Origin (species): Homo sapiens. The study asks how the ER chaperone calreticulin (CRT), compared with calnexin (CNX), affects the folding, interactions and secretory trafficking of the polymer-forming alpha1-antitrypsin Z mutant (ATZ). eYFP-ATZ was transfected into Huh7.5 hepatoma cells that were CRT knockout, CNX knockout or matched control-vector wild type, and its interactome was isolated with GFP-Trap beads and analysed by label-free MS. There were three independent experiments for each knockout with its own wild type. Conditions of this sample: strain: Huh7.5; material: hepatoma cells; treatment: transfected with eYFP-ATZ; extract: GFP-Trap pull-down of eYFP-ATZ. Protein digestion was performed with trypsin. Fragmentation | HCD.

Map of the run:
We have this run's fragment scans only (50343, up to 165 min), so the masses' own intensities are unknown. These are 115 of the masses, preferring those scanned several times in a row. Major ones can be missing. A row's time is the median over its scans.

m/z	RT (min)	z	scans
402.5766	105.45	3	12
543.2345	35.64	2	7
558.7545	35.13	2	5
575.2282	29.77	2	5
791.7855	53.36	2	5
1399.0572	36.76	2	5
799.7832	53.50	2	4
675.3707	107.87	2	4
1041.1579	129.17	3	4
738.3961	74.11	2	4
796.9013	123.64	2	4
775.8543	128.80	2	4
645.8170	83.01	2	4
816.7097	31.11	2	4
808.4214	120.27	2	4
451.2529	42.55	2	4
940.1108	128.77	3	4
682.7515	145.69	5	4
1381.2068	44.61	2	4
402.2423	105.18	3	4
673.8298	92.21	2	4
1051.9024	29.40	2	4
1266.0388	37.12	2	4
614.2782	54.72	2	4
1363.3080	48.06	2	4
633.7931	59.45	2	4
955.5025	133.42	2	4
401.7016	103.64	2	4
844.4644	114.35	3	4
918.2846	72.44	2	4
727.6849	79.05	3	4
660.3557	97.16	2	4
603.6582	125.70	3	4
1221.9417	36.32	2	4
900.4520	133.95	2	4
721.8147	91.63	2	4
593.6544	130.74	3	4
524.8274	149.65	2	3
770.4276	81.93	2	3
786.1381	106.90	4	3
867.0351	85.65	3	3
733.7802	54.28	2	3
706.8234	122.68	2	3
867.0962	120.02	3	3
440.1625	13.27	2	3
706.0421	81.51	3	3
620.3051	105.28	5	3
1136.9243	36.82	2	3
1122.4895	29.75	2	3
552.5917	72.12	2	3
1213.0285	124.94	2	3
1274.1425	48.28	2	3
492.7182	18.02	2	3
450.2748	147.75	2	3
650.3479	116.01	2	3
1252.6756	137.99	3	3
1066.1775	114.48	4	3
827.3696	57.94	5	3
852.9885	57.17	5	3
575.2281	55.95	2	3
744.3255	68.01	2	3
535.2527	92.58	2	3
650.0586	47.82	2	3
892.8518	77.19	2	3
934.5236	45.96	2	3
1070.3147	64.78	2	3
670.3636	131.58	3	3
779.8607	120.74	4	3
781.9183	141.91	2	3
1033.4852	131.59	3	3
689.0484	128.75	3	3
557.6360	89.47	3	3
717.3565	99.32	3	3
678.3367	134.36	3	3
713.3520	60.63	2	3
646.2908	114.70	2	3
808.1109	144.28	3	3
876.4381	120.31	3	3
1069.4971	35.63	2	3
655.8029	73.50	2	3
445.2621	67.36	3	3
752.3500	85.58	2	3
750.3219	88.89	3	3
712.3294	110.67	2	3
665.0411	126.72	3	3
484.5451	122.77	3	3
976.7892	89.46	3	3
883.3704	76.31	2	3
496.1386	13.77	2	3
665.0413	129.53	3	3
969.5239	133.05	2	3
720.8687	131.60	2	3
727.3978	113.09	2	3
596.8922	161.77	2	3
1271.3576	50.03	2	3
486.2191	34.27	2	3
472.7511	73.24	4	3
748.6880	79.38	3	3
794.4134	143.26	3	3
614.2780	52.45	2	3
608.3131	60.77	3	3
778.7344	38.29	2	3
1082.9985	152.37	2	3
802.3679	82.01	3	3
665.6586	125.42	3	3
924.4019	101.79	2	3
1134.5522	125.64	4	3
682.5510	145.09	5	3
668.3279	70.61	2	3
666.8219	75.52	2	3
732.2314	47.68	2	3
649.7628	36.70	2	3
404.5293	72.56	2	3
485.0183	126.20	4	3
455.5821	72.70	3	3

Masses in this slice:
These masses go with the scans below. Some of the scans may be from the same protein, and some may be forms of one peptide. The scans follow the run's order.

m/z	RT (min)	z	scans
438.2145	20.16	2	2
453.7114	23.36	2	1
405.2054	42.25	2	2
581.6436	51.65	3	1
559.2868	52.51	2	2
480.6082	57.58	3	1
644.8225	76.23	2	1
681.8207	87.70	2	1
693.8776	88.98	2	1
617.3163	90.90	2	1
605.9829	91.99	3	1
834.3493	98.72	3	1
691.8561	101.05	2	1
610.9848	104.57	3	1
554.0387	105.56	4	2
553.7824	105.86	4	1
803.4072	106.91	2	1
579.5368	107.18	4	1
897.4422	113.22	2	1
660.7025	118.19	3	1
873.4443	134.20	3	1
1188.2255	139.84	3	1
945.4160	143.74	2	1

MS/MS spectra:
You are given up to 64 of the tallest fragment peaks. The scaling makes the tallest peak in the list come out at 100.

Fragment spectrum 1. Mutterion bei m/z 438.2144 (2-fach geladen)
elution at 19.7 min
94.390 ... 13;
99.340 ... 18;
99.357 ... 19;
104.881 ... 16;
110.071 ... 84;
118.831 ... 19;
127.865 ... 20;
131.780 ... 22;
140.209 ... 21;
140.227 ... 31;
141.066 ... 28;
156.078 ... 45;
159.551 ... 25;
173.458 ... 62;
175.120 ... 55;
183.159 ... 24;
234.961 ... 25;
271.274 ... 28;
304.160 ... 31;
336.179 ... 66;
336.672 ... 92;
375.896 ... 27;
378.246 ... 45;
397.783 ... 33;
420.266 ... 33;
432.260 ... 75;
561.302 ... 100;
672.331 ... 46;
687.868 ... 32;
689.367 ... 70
Top candidate: ADQEKER [0.98]
From: FAS-associated factor 2 (FAF2, Q96CS3)
Ions assigned: 561.30 is y4; 336.67 is y5-NH3^2; 432.26 is y3; 689.37 is y5; 336.18 is y5-H2O^2; 175.12 is y1; 672.33 is y5-NH3; 304.16 is y2

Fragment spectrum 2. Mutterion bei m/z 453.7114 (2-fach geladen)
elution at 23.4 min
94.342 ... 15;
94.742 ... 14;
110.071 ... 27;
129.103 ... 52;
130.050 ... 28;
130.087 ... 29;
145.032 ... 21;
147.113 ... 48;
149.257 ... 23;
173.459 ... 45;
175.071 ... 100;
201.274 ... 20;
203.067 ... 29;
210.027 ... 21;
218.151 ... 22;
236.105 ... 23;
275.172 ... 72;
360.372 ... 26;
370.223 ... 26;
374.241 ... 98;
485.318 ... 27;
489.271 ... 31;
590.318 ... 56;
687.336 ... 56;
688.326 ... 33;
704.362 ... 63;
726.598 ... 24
Top candidate: DSNTDVGAK [0.99]
From: Phenylalanine--tRNA ligase beta subunit (FARSB, Q9NSD9)
Ions assigned: 175.07 is a2; 374.24 is y4; 275.17 is y3; 704.36 is y7; 687.34 is y7-NH3; 590.32 is y6; 129.10 is y1-H2O; 147.11 is y1; 489.27 is y5; 130.09 is y1-NH3; 203.07 is b2; 218.15 is y2

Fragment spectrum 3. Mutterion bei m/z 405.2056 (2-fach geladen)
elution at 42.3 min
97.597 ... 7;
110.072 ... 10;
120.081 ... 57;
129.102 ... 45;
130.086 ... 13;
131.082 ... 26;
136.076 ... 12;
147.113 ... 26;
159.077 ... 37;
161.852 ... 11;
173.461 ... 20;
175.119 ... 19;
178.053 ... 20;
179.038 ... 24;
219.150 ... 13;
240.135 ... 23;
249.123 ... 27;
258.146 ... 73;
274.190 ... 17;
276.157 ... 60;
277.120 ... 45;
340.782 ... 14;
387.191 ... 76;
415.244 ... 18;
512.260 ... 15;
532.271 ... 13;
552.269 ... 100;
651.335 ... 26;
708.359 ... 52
Top candidate: TGVFEEK [0.99]
From: Calmegin (CLGN, O14967)
Ions assigned: 552.27 is y4; 387.19 is y3-H2O; 258.15 is b3; 276.16 is y2; 120.08 is imm. F; 708.36 is y6; 129.10 is y1-H2O; 277.12 is int FE; 159.08 is b2; 249.12 is int FE-CO; 651.34 is y5; 147.11 is y1; 131.08 is a2; 240.14 is b3-H2O; 130.09 is y1-NH3

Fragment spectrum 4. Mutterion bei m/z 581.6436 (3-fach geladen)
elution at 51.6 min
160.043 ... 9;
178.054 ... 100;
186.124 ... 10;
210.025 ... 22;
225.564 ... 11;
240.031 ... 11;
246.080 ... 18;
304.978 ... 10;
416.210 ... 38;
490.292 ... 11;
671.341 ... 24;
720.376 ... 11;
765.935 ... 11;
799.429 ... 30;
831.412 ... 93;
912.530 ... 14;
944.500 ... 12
Top candidate: KIDQEGKIPDETLEK [0.90]
From: Complex I assembly factor ACAD9, mitochondrial (ACAD9, Q9H845)
Ions assigned: 831.41 is y7; 416.21 is y7^2; 799.43 is b7; 671.34 is b6; 912.53 is b8; 944.50 is y8; 490.29 is y4; 186.12 is int GK

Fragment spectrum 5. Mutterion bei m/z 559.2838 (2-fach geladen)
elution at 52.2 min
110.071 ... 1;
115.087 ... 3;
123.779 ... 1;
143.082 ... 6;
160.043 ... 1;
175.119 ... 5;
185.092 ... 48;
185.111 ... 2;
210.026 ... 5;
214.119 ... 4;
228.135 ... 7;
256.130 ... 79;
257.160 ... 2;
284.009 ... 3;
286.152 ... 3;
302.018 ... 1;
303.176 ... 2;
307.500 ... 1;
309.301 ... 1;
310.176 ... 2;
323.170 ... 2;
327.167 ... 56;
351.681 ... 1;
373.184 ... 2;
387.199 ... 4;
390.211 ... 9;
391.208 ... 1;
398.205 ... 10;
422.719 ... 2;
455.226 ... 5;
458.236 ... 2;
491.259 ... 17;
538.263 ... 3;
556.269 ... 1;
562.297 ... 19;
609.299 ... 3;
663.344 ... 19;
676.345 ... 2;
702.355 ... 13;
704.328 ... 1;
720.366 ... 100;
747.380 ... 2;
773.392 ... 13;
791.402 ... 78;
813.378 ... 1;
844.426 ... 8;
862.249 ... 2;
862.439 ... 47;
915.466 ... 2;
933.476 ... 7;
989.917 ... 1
Top candidate: (+42.01)-AAAAAGTATSQR [0.99]
From: Protein SGT1 homolog (SUGT1, Q9Y2Z0)
Ions assigned: 720.37 is y7; 256.13 is b3; 791.40 is y8; 327.17 is b4; 185.09 is b2; 862.44 is y9; 663.34 is y6; 562.30 is y5; 491.26 is y4; 702.36 is y7-H2O; 773.39 is y8-H2O; 398.21 is b5; 390.21 is y3; 844.43 is y9-H2O; 933.48 is y10; 228.14 is a3; 143.08 is int AA; 175.12 is y1; 455.23 is b6; 214.12 is int AAA; 387.20 is y8-H2O^2; 115.09 is int AA-CO; 286.15 is y2-NH3; 609.30 is b8-H2O; 538.26 is b7-H2O; 303.18 is y2; 422.72 is y9-H2O^2; 373.18 is y3-NH3; 915.47 is y10-H2O; 323.17 is y6-H2O^2; 458.24 is y10-H2O^2; 556.27 is b7; 351.68 is y7-H2O^2

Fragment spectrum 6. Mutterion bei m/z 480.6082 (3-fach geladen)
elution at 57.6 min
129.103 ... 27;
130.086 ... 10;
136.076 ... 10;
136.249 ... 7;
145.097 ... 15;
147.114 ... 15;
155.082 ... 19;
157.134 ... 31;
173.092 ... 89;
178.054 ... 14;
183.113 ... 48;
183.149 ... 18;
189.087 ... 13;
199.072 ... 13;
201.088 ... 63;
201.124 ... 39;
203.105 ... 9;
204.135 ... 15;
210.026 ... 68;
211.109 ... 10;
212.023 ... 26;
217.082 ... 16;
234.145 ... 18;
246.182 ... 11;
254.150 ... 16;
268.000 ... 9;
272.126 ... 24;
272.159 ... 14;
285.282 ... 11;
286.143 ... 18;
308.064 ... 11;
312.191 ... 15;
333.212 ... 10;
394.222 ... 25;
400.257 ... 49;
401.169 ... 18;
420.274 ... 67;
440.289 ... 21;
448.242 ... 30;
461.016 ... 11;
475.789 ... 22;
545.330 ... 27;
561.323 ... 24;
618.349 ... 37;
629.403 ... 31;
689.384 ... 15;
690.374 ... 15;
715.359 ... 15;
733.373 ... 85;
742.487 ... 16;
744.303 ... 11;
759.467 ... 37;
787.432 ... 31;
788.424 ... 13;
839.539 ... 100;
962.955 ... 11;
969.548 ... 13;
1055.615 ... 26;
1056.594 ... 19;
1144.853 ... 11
Top candidate: AEALSEPLTKPVGK [0.99]
From: Calpain-7 (CAPN7, Q9Y6W3)
Ions assigned: 839.54 is y8; 173.09 is a2; 420.27 is y8^2; 201.09 is b2; 400.26 is y4; 629.40 is y6; 129.10 is y1-H2O; 1055.62 is y10; 272.13 is b3; 475.79 is y9-H2O^2; 440.29 is int PLTK; 742.49 is y7; 254.15 is int PVG; 312.19 is int PLT; 147.11 is y1; 204.14 is y2; 272.16 is int ALS; 130.09 is y1-NH3
Probably mixed in: EVDGLDVSK/2 at m/z 481.25, with 234.15 is y2; 333.21 is y3; 401.17 is b4; 448.24 is y4; 561.32 is y5; 618.35 is y6; 733.37 is y7

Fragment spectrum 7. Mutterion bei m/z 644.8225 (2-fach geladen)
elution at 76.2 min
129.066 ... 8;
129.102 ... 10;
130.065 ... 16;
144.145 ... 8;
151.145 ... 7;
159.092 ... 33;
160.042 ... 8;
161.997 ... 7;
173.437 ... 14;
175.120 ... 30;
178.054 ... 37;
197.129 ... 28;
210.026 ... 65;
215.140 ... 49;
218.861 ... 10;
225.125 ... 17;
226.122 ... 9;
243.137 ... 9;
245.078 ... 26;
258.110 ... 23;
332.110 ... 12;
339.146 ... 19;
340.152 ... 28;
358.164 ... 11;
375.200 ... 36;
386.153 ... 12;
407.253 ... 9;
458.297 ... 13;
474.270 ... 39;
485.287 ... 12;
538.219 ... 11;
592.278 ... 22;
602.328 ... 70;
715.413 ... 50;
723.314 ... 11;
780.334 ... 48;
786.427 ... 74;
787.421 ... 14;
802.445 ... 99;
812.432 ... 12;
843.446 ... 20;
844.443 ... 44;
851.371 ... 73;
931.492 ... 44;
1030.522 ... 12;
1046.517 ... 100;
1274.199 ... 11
Top candidate: ELDESLQVAER [0.99]
From: Clusterin (CLU, P10909)
Ions assigned: 1046.52 is y9; 802.45 is y7; 602.33 is y5; 715.41 is y6; 215.14 is a2; 931.49 is y8; 474.27 is y4; 375.20 is y3; 175.12 is y1; 340.15 is b3-H2O; 245.08 is int DE; 225.13 is b2-H2O; 332.11 is int DES; 358.16 is b3; 243.14 is b2

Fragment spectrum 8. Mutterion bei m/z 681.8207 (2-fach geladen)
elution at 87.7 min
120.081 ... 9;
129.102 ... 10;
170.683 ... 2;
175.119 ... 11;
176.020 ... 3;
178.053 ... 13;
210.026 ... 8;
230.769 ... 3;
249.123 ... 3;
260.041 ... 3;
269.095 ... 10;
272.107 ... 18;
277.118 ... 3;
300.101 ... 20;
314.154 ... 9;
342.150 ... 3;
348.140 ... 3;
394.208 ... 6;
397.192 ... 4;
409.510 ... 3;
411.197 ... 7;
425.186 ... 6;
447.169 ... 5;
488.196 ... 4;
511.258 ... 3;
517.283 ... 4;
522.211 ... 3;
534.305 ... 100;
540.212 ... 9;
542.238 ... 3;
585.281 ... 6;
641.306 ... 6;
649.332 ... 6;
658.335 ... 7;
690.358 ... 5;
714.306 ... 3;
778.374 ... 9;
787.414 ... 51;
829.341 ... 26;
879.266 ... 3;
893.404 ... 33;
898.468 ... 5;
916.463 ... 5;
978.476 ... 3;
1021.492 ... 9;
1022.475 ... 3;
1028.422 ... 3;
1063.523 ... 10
Top candidate: not identified

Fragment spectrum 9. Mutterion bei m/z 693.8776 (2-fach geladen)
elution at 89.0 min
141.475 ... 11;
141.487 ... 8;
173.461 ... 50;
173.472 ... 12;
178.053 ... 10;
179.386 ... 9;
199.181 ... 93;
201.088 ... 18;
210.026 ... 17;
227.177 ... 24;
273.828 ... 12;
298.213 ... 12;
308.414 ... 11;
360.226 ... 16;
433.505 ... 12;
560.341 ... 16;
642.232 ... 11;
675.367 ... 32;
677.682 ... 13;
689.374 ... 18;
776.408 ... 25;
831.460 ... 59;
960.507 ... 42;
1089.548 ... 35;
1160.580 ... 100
Top candidate: LIAEEGVDSLNVK [0.99]
From: Mitochondrial proton/calcium exchanger protein (LETM1, O95202)
Ions assigned: 1160.58 is y11; 199.18 is a2; 831.46 is y8; 960.51 is y9; 1089.55 is y10; 675.37 is y6; 227.18 is b2; 201.09 is int AE; 360.23 is y3; 560.34 is y5; 298.21 is b3

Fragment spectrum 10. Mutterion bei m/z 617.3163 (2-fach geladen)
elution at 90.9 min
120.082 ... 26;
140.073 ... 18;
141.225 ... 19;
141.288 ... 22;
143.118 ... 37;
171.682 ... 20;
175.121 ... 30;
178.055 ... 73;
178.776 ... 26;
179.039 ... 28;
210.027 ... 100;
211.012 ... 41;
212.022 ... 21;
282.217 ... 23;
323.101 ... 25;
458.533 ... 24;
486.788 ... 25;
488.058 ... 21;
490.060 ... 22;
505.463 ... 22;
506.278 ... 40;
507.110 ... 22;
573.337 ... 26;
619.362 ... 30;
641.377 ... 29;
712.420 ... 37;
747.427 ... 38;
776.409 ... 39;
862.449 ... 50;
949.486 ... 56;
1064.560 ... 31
Top candidate: GLNSDQLSMLR [0.99]
From: Signal transducer and activator of transcription 2 (STAT2, P52630)
Ions assigned: 949.49 is y8; 862.45 is y7; 506.28 is y4; 747.43 is y6; 143.12 is a2; 619.36 is y5; 175.12 is y1

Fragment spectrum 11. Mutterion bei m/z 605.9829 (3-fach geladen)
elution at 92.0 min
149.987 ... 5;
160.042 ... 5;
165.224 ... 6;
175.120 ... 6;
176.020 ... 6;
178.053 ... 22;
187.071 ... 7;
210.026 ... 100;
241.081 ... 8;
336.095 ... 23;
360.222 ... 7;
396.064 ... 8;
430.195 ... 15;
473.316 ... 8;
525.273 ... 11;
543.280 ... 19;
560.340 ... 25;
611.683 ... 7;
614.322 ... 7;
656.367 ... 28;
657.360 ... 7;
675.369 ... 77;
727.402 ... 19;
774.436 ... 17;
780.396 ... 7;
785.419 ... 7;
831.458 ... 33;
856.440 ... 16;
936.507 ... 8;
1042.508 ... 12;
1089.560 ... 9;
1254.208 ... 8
Against scan 9, this peptide measures about 429.19 Da heavier. Shared peaks include that scan's y3, y5, y6, y8 and y10. Shifted by that mass: that scan's b2 to 656.37 (b6 here), b3 to 727.40 (b7 here).
Top candidate: ADDKLIAEEGVDSLNVK [0.99]
From: Mitochondrial proton/calcium exchanger protein (LETM1, O95202)
Ions assigned: 675.37 is y6; 831.46 is y8; 656.37 is b6; 560.34 is y5; 543.28 is b5; 727.40 is b7; 774.44 is y7; 856.44 is b8; 430.20 is b4; 1042.51 is b10; 525.27 is b5-H2O; 1089.56 is y10; 473.32 is y4; 360.22 is y3; 657.36 is y6-H2O; 187.07 is b2

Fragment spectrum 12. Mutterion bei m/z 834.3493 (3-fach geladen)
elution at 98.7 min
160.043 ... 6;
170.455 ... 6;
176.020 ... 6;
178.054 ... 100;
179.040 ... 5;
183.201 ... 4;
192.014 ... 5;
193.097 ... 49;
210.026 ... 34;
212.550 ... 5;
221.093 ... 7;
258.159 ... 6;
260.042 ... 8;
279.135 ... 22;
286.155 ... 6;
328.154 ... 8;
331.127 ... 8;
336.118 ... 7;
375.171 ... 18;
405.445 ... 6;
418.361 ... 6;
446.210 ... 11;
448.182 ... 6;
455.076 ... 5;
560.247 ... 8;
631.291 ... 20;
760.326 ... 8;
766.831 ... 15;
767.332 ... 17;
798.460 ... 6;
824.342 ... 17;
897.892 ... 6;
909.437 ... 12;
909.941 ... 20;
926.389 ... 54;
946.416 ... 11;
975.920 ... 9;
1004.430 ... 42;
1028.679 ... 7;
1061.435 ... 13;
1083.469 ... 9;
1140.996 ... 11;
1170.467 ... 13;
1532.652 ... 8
Top candidate: unassigned

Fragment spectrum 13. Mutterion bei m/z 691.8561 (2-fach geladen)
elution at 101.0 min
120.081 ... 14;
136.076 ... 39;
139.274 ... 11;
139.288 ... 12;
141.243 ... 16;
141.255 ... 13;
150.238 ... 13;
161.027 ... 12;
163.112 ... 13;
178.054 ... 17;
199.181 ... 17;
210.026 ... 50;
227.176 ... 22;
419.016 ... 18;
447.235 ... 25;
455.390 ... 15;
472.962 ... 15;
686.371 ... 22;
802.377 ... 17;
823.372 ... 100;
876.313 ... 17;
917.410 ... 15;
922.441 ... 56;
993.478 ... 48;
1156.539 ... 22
Top candidate: LLYAVGGFDGTNR [0.90]
From: Kelch-like ECH-associated protein 1 (KEAP1, Q14145)
Ions assigned: 823.37 is y8; 922.44 is y9; 993.48 is y10; 136.08 is imm. Y; 447.24 is y4; 1156.54 is y11; 227.18 is b2; 199.18 is a2; 120.08 is imm. F

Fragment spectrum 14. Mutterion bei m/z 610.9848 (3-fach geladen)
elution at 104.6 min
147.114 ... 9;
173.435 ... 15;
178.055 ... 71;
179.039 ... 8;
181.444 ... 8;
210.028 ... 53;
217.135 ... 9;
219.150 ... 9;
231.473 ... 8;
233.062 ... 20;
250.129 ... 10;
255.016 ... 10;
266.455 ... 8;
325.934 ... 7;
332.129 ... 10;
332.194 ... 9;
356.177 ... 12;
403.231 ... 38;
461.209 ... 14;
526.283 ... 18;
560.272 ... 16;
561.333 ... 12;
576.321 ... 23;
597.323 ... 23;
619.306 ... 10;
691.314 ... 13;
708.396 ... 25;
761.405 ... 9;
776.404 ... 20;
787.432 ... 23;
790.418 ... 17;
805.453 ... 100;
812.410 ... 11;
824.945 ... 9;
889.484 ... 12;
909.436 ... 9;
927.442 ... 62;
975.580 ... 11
Top candidate: AFHGLAGGTDVPFSEVVK [0.99]
From: Xylulose kinase (XYLB, O75191)
Ions assigned: 805.45 is y7; 927.44 is b10; 403.23 is y7^2; 708.40 is y6; 787.43 is y7-H2O; 597.32 is b6; 526.28 is b5; 461.21 is int PFSE; 561.33 is y5; 356.18 is b3; 812.41 is b9; 147.11 is y1; 909.44 is b10-H2O

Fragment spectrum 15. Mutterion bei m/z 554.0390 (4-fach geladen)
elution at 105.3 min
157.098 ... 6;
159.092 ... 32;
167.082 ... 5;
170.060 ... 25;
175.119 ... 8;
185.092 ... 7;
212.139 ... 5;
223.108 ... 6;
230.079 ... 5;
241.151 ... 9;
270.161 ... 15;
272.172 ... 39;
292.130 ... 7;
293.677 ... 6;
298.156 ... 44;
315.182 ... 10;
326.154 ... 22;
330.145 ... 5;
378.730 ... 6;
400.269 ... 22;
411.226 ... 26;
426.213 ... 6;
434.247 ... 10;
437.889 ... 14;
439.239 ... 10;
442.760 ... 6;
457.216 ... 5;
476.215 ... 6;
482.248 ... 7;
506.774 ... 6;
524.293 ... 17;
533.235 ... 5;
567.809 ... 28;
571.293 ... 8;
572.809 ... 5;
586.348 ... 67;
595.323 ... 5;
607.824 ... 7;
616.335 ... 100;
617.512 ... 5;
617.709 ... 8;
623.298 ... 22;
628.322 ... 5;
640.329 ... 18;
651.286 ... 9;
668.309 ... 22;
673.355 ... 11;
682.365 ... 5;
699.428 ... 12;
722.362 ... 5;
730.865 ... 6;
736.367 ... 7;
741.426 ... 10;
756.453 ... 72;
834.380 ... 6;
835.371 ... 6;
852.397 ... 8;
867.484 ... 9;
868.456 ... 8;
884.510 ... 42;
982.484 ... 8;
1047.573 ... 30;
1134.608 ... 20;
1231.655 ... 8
Top candidate: WKPPMIDNPSYQGIWKPR [0.99]
From: Calnexin (CANX, P27824)
Ions assigned: 616.34 is y10^2; 756.45 is y6; 586.35 is y4; 298.16 is b2-NH3; 884.51 is y7; 272.17 is y2; 159.09 is imm. W; 1047.57 is y8; 567.81 is y9^2; 411.23 is y10^3; 668.31 is int PPMIDN; 400.27 is y3; 326.15 is int PPM; 623.30 is b5-NH3; 1134.61 is y9; 640.33 is b5; 524.29 is y8^2; 699.43 is y5; 673.36 is y11^2; 315.18 is b2; 434.25 is y7-NH3^2; 439.24 is int PPMI; 867.48 is y7-NH3; 1231.66 is y10; 175.12 is y1; 982.48 is b8; 185.09 is int PS; 607.82 is y10-NH3^2; 292.13 is int YQ; 476.22 is int PSYQ; 378.73 is y6^2; 157.10 is int PS-CO; 442.76 is y7^2; 730.87 is y12^2; 293.68 is y4^2; 426.21 is b7-NH3^2; 722.36 is y12-NH3^2; 457.22 is int PMID; 533.24 is int PSYQG; 167.08 is int PS-H2O; 230.08 is int DN

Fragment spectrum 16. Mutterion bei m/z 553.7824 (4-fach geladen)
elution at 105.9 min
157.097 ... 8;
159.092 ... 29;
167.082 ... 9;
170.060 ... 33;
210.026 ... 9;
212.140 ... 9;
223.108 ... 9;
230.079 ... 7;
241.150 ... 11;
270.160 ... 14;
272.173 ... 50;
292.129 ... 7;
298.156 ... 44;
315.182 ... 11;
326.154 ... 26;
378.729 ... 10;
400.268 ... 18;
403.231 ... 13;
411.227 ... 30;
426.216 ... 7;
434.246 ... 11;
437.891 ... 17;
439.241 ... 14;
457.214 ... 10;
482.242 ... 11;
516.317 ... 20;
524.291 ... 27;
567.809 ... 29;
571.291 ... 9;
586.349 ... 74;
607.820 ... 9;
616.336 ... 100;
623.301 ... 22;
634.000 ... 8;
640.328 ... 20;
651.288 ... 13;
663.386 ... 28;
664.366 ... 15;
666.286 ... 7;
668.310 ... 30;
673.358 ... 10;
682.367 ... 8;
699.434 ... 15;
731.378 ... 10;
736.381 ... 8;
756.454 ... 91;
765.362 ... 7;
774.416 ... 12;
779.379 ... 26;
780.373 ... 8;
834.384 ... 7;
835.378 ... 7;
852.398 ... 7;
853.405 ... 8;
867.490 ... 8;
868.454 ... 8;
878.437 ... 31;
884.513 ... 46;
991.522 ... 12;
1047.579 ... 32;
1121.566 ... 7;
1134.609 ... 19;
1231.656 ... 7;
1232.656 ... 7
Top candidate: WKPPM(+15.99)IDN(-17.03)PSYQGIWKPR [0.35]; alternatively other [0.65]
From: Calnexin (CANX, P27824), if the peptide is right
Ions assigned: 616.34 is y10^2; 756.45 is y6; 586.35 is y4; 272.17 is y2; 884.51 is y7; 298.16 is b2-NH3; 1047.58 is y8; 411.23 is y10^3; 567.81 is y9^2; 159.09 is imm. W; 524.29 is y8^2; 1134.61 is y9; 400.27 is y3; 699.43 is y5; 434.25 is y7-NH3^2; 315.18 is b2; 378.73 is y6^2; 607.82 is y10-NH3^2; 867.49 is y7-NH3; 1232.66 is y10 iso1; 292.13 is int YQ; 1231.66 is y10

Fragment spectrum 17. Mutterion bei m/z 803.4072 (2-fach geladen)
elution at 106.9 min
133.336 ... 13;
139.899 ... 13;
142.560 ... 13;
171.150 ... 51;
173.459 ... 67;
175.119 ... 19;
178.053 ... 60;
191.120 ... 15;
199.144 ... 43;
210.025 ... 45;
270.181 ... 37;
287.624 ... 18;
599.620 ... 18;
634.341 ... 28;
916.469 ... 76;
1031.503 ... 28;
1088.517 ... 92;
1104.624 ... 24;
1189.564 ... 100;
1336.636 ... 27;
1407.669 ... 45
Top candidate: VVAFTGDNPASLAGMR [0.99]
From: Xylulose kinase (XYLB, O75191)
Ions assigned: 1189.56 is y12; 1088.52 is y11; 916.47 is y9; 171.15 is a2; 1407.67 is y14; 199.14 is b2; 270.18 is b3; 1031.50 is y10; 634.34 is y6; 1336.64 is y13; 175.12 is y1

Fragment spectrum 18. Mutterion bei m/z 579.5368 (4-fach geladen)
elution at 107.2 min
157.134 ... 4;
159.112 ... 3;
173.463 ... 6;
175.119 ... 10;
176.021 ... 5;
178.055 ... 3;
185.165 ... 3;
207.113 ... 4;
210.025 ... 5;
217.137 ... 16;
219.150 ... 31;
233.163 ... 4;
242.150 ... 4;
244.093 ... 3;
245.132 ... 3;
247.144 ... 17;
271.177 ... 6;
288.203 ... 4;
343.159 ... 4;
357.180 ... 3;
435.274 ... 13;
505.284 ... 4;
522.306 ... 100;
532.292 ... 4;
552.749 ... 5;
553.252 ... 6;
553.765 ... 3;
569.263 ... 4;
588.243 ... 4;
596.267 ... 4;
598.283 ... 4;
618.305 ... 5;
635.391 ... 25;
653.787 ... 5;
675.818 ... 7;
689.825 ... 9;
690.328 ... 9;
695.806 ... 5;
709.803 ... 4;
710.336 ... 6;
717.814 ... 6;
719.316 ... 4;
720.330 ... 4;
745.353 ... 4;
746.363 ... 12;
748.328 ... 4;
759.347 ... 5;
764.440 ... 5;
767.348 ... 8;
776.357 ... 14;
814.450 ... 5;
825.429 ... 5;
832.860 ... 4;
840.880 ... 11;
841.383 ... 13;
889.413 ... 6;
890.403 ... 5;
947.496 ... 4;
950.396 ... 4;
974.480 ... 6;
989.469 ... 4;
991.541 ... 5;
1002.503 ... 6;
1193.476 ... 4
Top candidate: FVLQDGAHHMVDSNEISFIR [0.90]
From: Elongation factor G, mitochondrial (GFM1, Q96RP9)
Ions assigned: 522.31 is y4; 219.15 is a2; 635.39 is y5; 247.14 is b2; 776.36 is b14^2; 841.38 is b15^2 iso1; 435.27 is y3; 840.88 is b15^2; 175.12 is y1; 690.33 is y18^3; 767.35 is b14-H2O^2; 675.82 is b12^2; 710.34 is b13-H2O^2; 271.18 is y2-NH3; 618.31 is b11^2; 764.44 is y6; 288.20 is y2; 947.50 is y8-H2O; 242.15 is int LQ; 505.28 is y4-NH3; 244.09 is int QD; 357.18 is int LQD

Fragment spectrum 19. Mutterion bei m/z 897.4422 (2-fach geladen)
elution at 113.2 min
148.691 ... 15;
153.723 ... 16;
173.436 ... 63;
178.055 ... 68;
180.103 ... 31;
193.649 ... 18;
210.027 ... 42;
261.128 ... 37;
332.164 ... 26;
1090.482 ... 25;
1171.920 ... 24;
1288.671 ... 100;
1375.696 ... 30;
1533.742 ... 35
Top candidate: IM(+15.99)ASSPDMDLATVSALR [0.90]
From: Pyrroline-5-carboxylate reductase 1, mitochondrial (PYCR1, P32322)
Ions assigned: 1288.67 is y12; 261.13 is b2; 1533.74 is y15; 1375.70 is y13; 332.16 is b3

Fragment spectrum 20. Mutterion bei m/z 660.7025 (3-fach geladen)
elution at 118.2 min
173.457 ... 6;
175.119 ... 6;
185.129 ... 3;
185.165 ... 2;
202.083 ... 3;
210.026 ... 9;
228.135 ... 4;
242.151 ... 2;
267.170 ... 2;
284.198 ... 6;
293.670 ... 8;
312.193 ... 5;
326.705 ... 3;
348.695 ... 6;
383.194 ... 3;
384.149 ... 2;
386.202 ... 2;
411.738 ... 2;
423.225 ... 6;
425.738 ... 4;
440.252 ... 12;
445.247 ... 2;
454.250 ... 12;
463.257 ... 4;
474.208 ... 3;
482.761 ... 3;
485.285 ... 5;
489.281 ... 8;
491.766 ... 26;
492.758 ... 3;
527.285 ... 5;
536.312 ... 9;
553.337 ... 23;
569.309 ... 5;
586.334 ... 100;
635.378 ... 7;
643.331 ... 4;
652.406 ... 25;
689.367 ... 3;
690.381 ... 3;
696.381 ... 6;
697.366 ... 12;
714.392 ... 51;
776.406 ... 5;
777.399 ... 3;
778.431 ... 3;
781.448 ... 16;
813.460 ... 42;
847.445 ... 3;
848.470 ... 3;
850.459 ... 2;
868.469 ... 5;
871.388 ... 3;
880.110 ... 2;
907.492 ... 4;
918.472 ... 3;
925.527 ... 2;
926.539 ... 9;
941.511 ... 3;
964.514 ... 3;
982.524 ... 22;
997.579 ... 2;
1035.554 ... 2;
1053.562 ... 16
Top candidate: not identified

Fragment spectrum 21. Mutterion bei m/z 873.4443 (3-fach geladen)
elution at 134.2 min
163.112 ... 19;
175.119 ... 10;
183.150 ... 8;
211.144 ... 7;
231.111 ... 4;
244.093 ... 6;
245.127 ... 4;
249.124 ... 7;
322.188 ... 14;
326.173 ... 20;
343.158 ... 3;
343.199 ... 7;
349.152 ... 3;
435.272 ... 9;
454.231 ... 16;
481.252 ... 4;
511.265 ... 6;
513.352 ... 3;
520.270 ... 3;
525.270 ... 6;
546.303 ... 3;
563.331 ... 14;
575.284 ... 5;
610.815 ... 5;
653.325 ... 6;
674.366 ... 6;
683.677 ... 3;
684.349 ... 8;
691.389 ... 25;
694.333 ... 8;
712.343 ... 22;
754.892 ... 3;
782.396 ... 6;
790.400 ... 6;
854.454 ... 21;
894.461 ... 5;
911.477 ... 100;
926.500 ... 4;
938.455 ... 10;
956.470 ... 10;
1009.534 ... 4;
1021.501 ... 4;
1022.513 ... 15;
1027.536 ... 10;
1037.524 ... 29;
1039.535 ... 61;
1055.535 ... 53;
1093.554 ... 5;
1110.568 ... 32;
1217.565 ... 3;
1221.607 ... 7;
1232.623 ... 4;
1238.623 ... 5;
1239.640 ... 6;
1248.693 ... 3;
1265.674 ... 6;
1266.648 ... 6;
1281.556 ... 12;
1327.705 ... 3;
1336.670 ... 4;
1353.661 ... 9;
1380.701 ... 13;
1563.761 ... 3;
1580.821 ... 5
Top candidate: EFANIHPFVPLDQAQGYQQLFR [0.99]
From: Glycine dehydrogenase (decarboxylating), mitochondrial (GLDC, P23378)
Ions assigned: 911.48 is y7; 1039.54 is y8; 1055.54 is b9; 1110.57 is y9; 1037.52 is b9-H2O; 691.39 is y5; 712.34 is b6; 854.45 is y6; 326.17 is int PLD; 454.23 is int PLDQ; 1022.51 is y17^2; 563.33 is y4; 322.19 is y2; 1380.70 is b12; 175.12 is y1; 956.47 is b8; 938.46 is b8-H2O; 1027.54 is a9; 1353.66 is y11; 435.27 is y3; 694.33 is b6-H2O; 183.15 is int PL-CO; 684.35 is a6; 249.12 is a2; 1221.61 is y10-NH3; 211.14 is int PL; 782.40 is y13^2; 790.40 is b14^2; 1265.67 is b11; 244.09 is int DQ; 674.37 is y5-NH3; 525.27 is int PLDQA; 653.33 is int PLDQAQ; 1238.62 is y10; 1093.55 is y9-NH3; 575.28 is b5; 245.13 is int PF; 520.27 is y8^2; 546.30 is y4-NH3; 349.15 is int QGY

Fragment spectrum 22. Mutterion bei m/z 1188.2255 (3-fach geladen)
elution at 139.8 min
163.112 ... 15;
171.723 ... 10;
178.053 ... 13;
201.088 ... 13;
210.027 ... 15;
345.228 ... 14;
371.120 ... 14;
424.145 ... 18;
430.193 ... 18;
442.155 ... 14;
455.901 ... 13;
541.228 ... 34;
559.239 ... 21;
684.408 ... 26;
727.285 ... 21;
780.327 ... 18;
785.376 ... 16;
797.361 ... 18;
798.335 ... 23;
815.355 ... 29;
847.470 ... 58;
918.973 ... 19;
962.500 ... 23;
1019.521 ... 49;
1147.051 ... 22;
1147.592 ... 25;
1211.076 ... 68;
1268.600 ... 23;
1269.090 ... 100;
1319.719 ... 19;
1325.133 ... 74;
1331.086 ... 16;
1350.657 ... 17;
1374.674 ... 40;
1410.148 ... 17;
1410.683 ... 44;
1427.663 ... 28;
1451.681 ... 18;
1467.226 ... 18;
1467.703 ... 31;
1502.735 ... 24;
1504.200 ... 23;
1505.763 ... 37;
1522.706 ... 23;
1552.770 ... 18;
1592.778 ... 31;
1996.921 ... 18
Top candidate: unknown

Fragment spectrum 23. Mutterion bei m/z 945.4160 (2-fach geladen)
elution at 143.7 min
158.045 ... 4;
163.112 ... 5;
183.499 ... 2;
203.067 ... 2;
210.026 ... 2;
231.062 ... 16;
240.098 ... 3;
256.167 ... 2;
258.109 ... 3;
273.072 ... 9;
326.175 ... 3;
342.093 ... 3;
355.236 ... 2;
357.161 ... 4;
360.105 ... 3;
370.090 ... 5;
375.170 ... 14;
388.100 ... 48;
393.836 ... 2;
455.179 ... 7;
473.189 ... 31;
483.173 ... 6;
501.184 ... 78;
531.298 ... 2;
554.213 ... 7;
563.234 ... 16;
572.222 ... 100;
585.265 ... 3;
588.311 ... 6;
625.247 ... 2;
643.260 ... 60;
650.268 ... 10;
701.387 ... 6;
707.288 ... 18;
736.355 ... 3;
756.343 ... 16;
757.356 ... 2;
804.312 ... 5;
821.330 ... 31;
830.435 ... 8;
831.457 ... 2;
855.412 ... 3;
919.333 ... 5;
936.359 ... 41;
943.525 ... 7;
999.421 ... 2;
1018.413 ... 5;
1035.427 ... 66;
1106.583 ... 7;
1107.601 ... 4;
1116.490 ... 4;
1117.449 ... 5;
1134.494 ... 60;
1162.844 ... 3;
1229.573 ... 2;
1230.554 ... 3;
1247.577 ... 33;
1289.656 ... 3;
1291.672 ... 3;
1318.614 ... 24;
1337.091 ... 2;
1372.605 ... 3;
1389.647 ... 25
Top candidate: no reliable match

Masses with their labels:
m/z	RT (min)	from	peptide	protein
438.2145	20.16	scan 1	ADQEKER	FAF2
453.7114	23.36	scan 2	DSNTDVGAK	FARSB
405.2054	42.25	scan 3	TGVFEEK	CLGN
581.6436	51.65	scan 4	KIDQEGKIPDETLEK	ACAD9
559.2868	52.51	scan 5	(+42.01)-AAAAAGTATSQR	SUGT1
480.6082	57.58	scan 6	AEALSEPLTKPVGK	CAPN7
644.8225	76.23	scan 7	ELDESLQVAER	CLU
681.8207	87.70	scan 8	unknown	-
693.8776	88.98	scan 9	LIAEEGVDSLNVK	LETM1
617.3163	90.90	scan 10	GLNSDQLSMLR	STAT2
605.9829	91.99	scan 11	ADDKLIAEEGVDSLNVK	LETM1
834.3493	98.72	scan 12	unknown	-
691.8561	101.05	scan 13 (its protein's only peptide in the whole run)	LLYAVGGFDGTNR	KEAP1 (rests on one peptide)
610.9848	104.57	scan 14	AFHGLAGGTDVPFSEVVK	XYLB
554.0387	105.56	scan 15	WKPPMIDNPSYQGIWKPR	CANX
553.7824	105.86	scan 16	WKPPM(+15.99)IDN(-17.03)PSYQGIWKPR (only a guess)	CANX, if the peptide is right
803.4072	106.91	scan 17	VVAFTGDNPASLAGMR	XYLB
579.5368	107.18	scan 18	FVLQDGAHHMVDSNEISFIR	GFM1
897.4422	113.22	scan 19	IM(+15.99)ASSPDMDLATVSALR	PYCR1
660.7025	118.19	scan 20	unknown	-
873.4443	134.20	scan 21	EFANIHPFVPLDQAQGYQQLFR	GLDC
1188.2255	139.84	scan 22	unknown	-
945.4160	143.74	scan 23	unknown	-

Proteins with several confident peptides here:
- Scans 9 and 11: 2 peptides of Mitochondrial proton/calcium exchanger protein (LETM1, O95202). These scans cover residues 357-373 of its 739 residues.
- Scans 14 and 17: 2 peptides of Xylulose kinase (XYLB, O75191). These scans cover residues 274-289 and 477-494 of its 536 residues.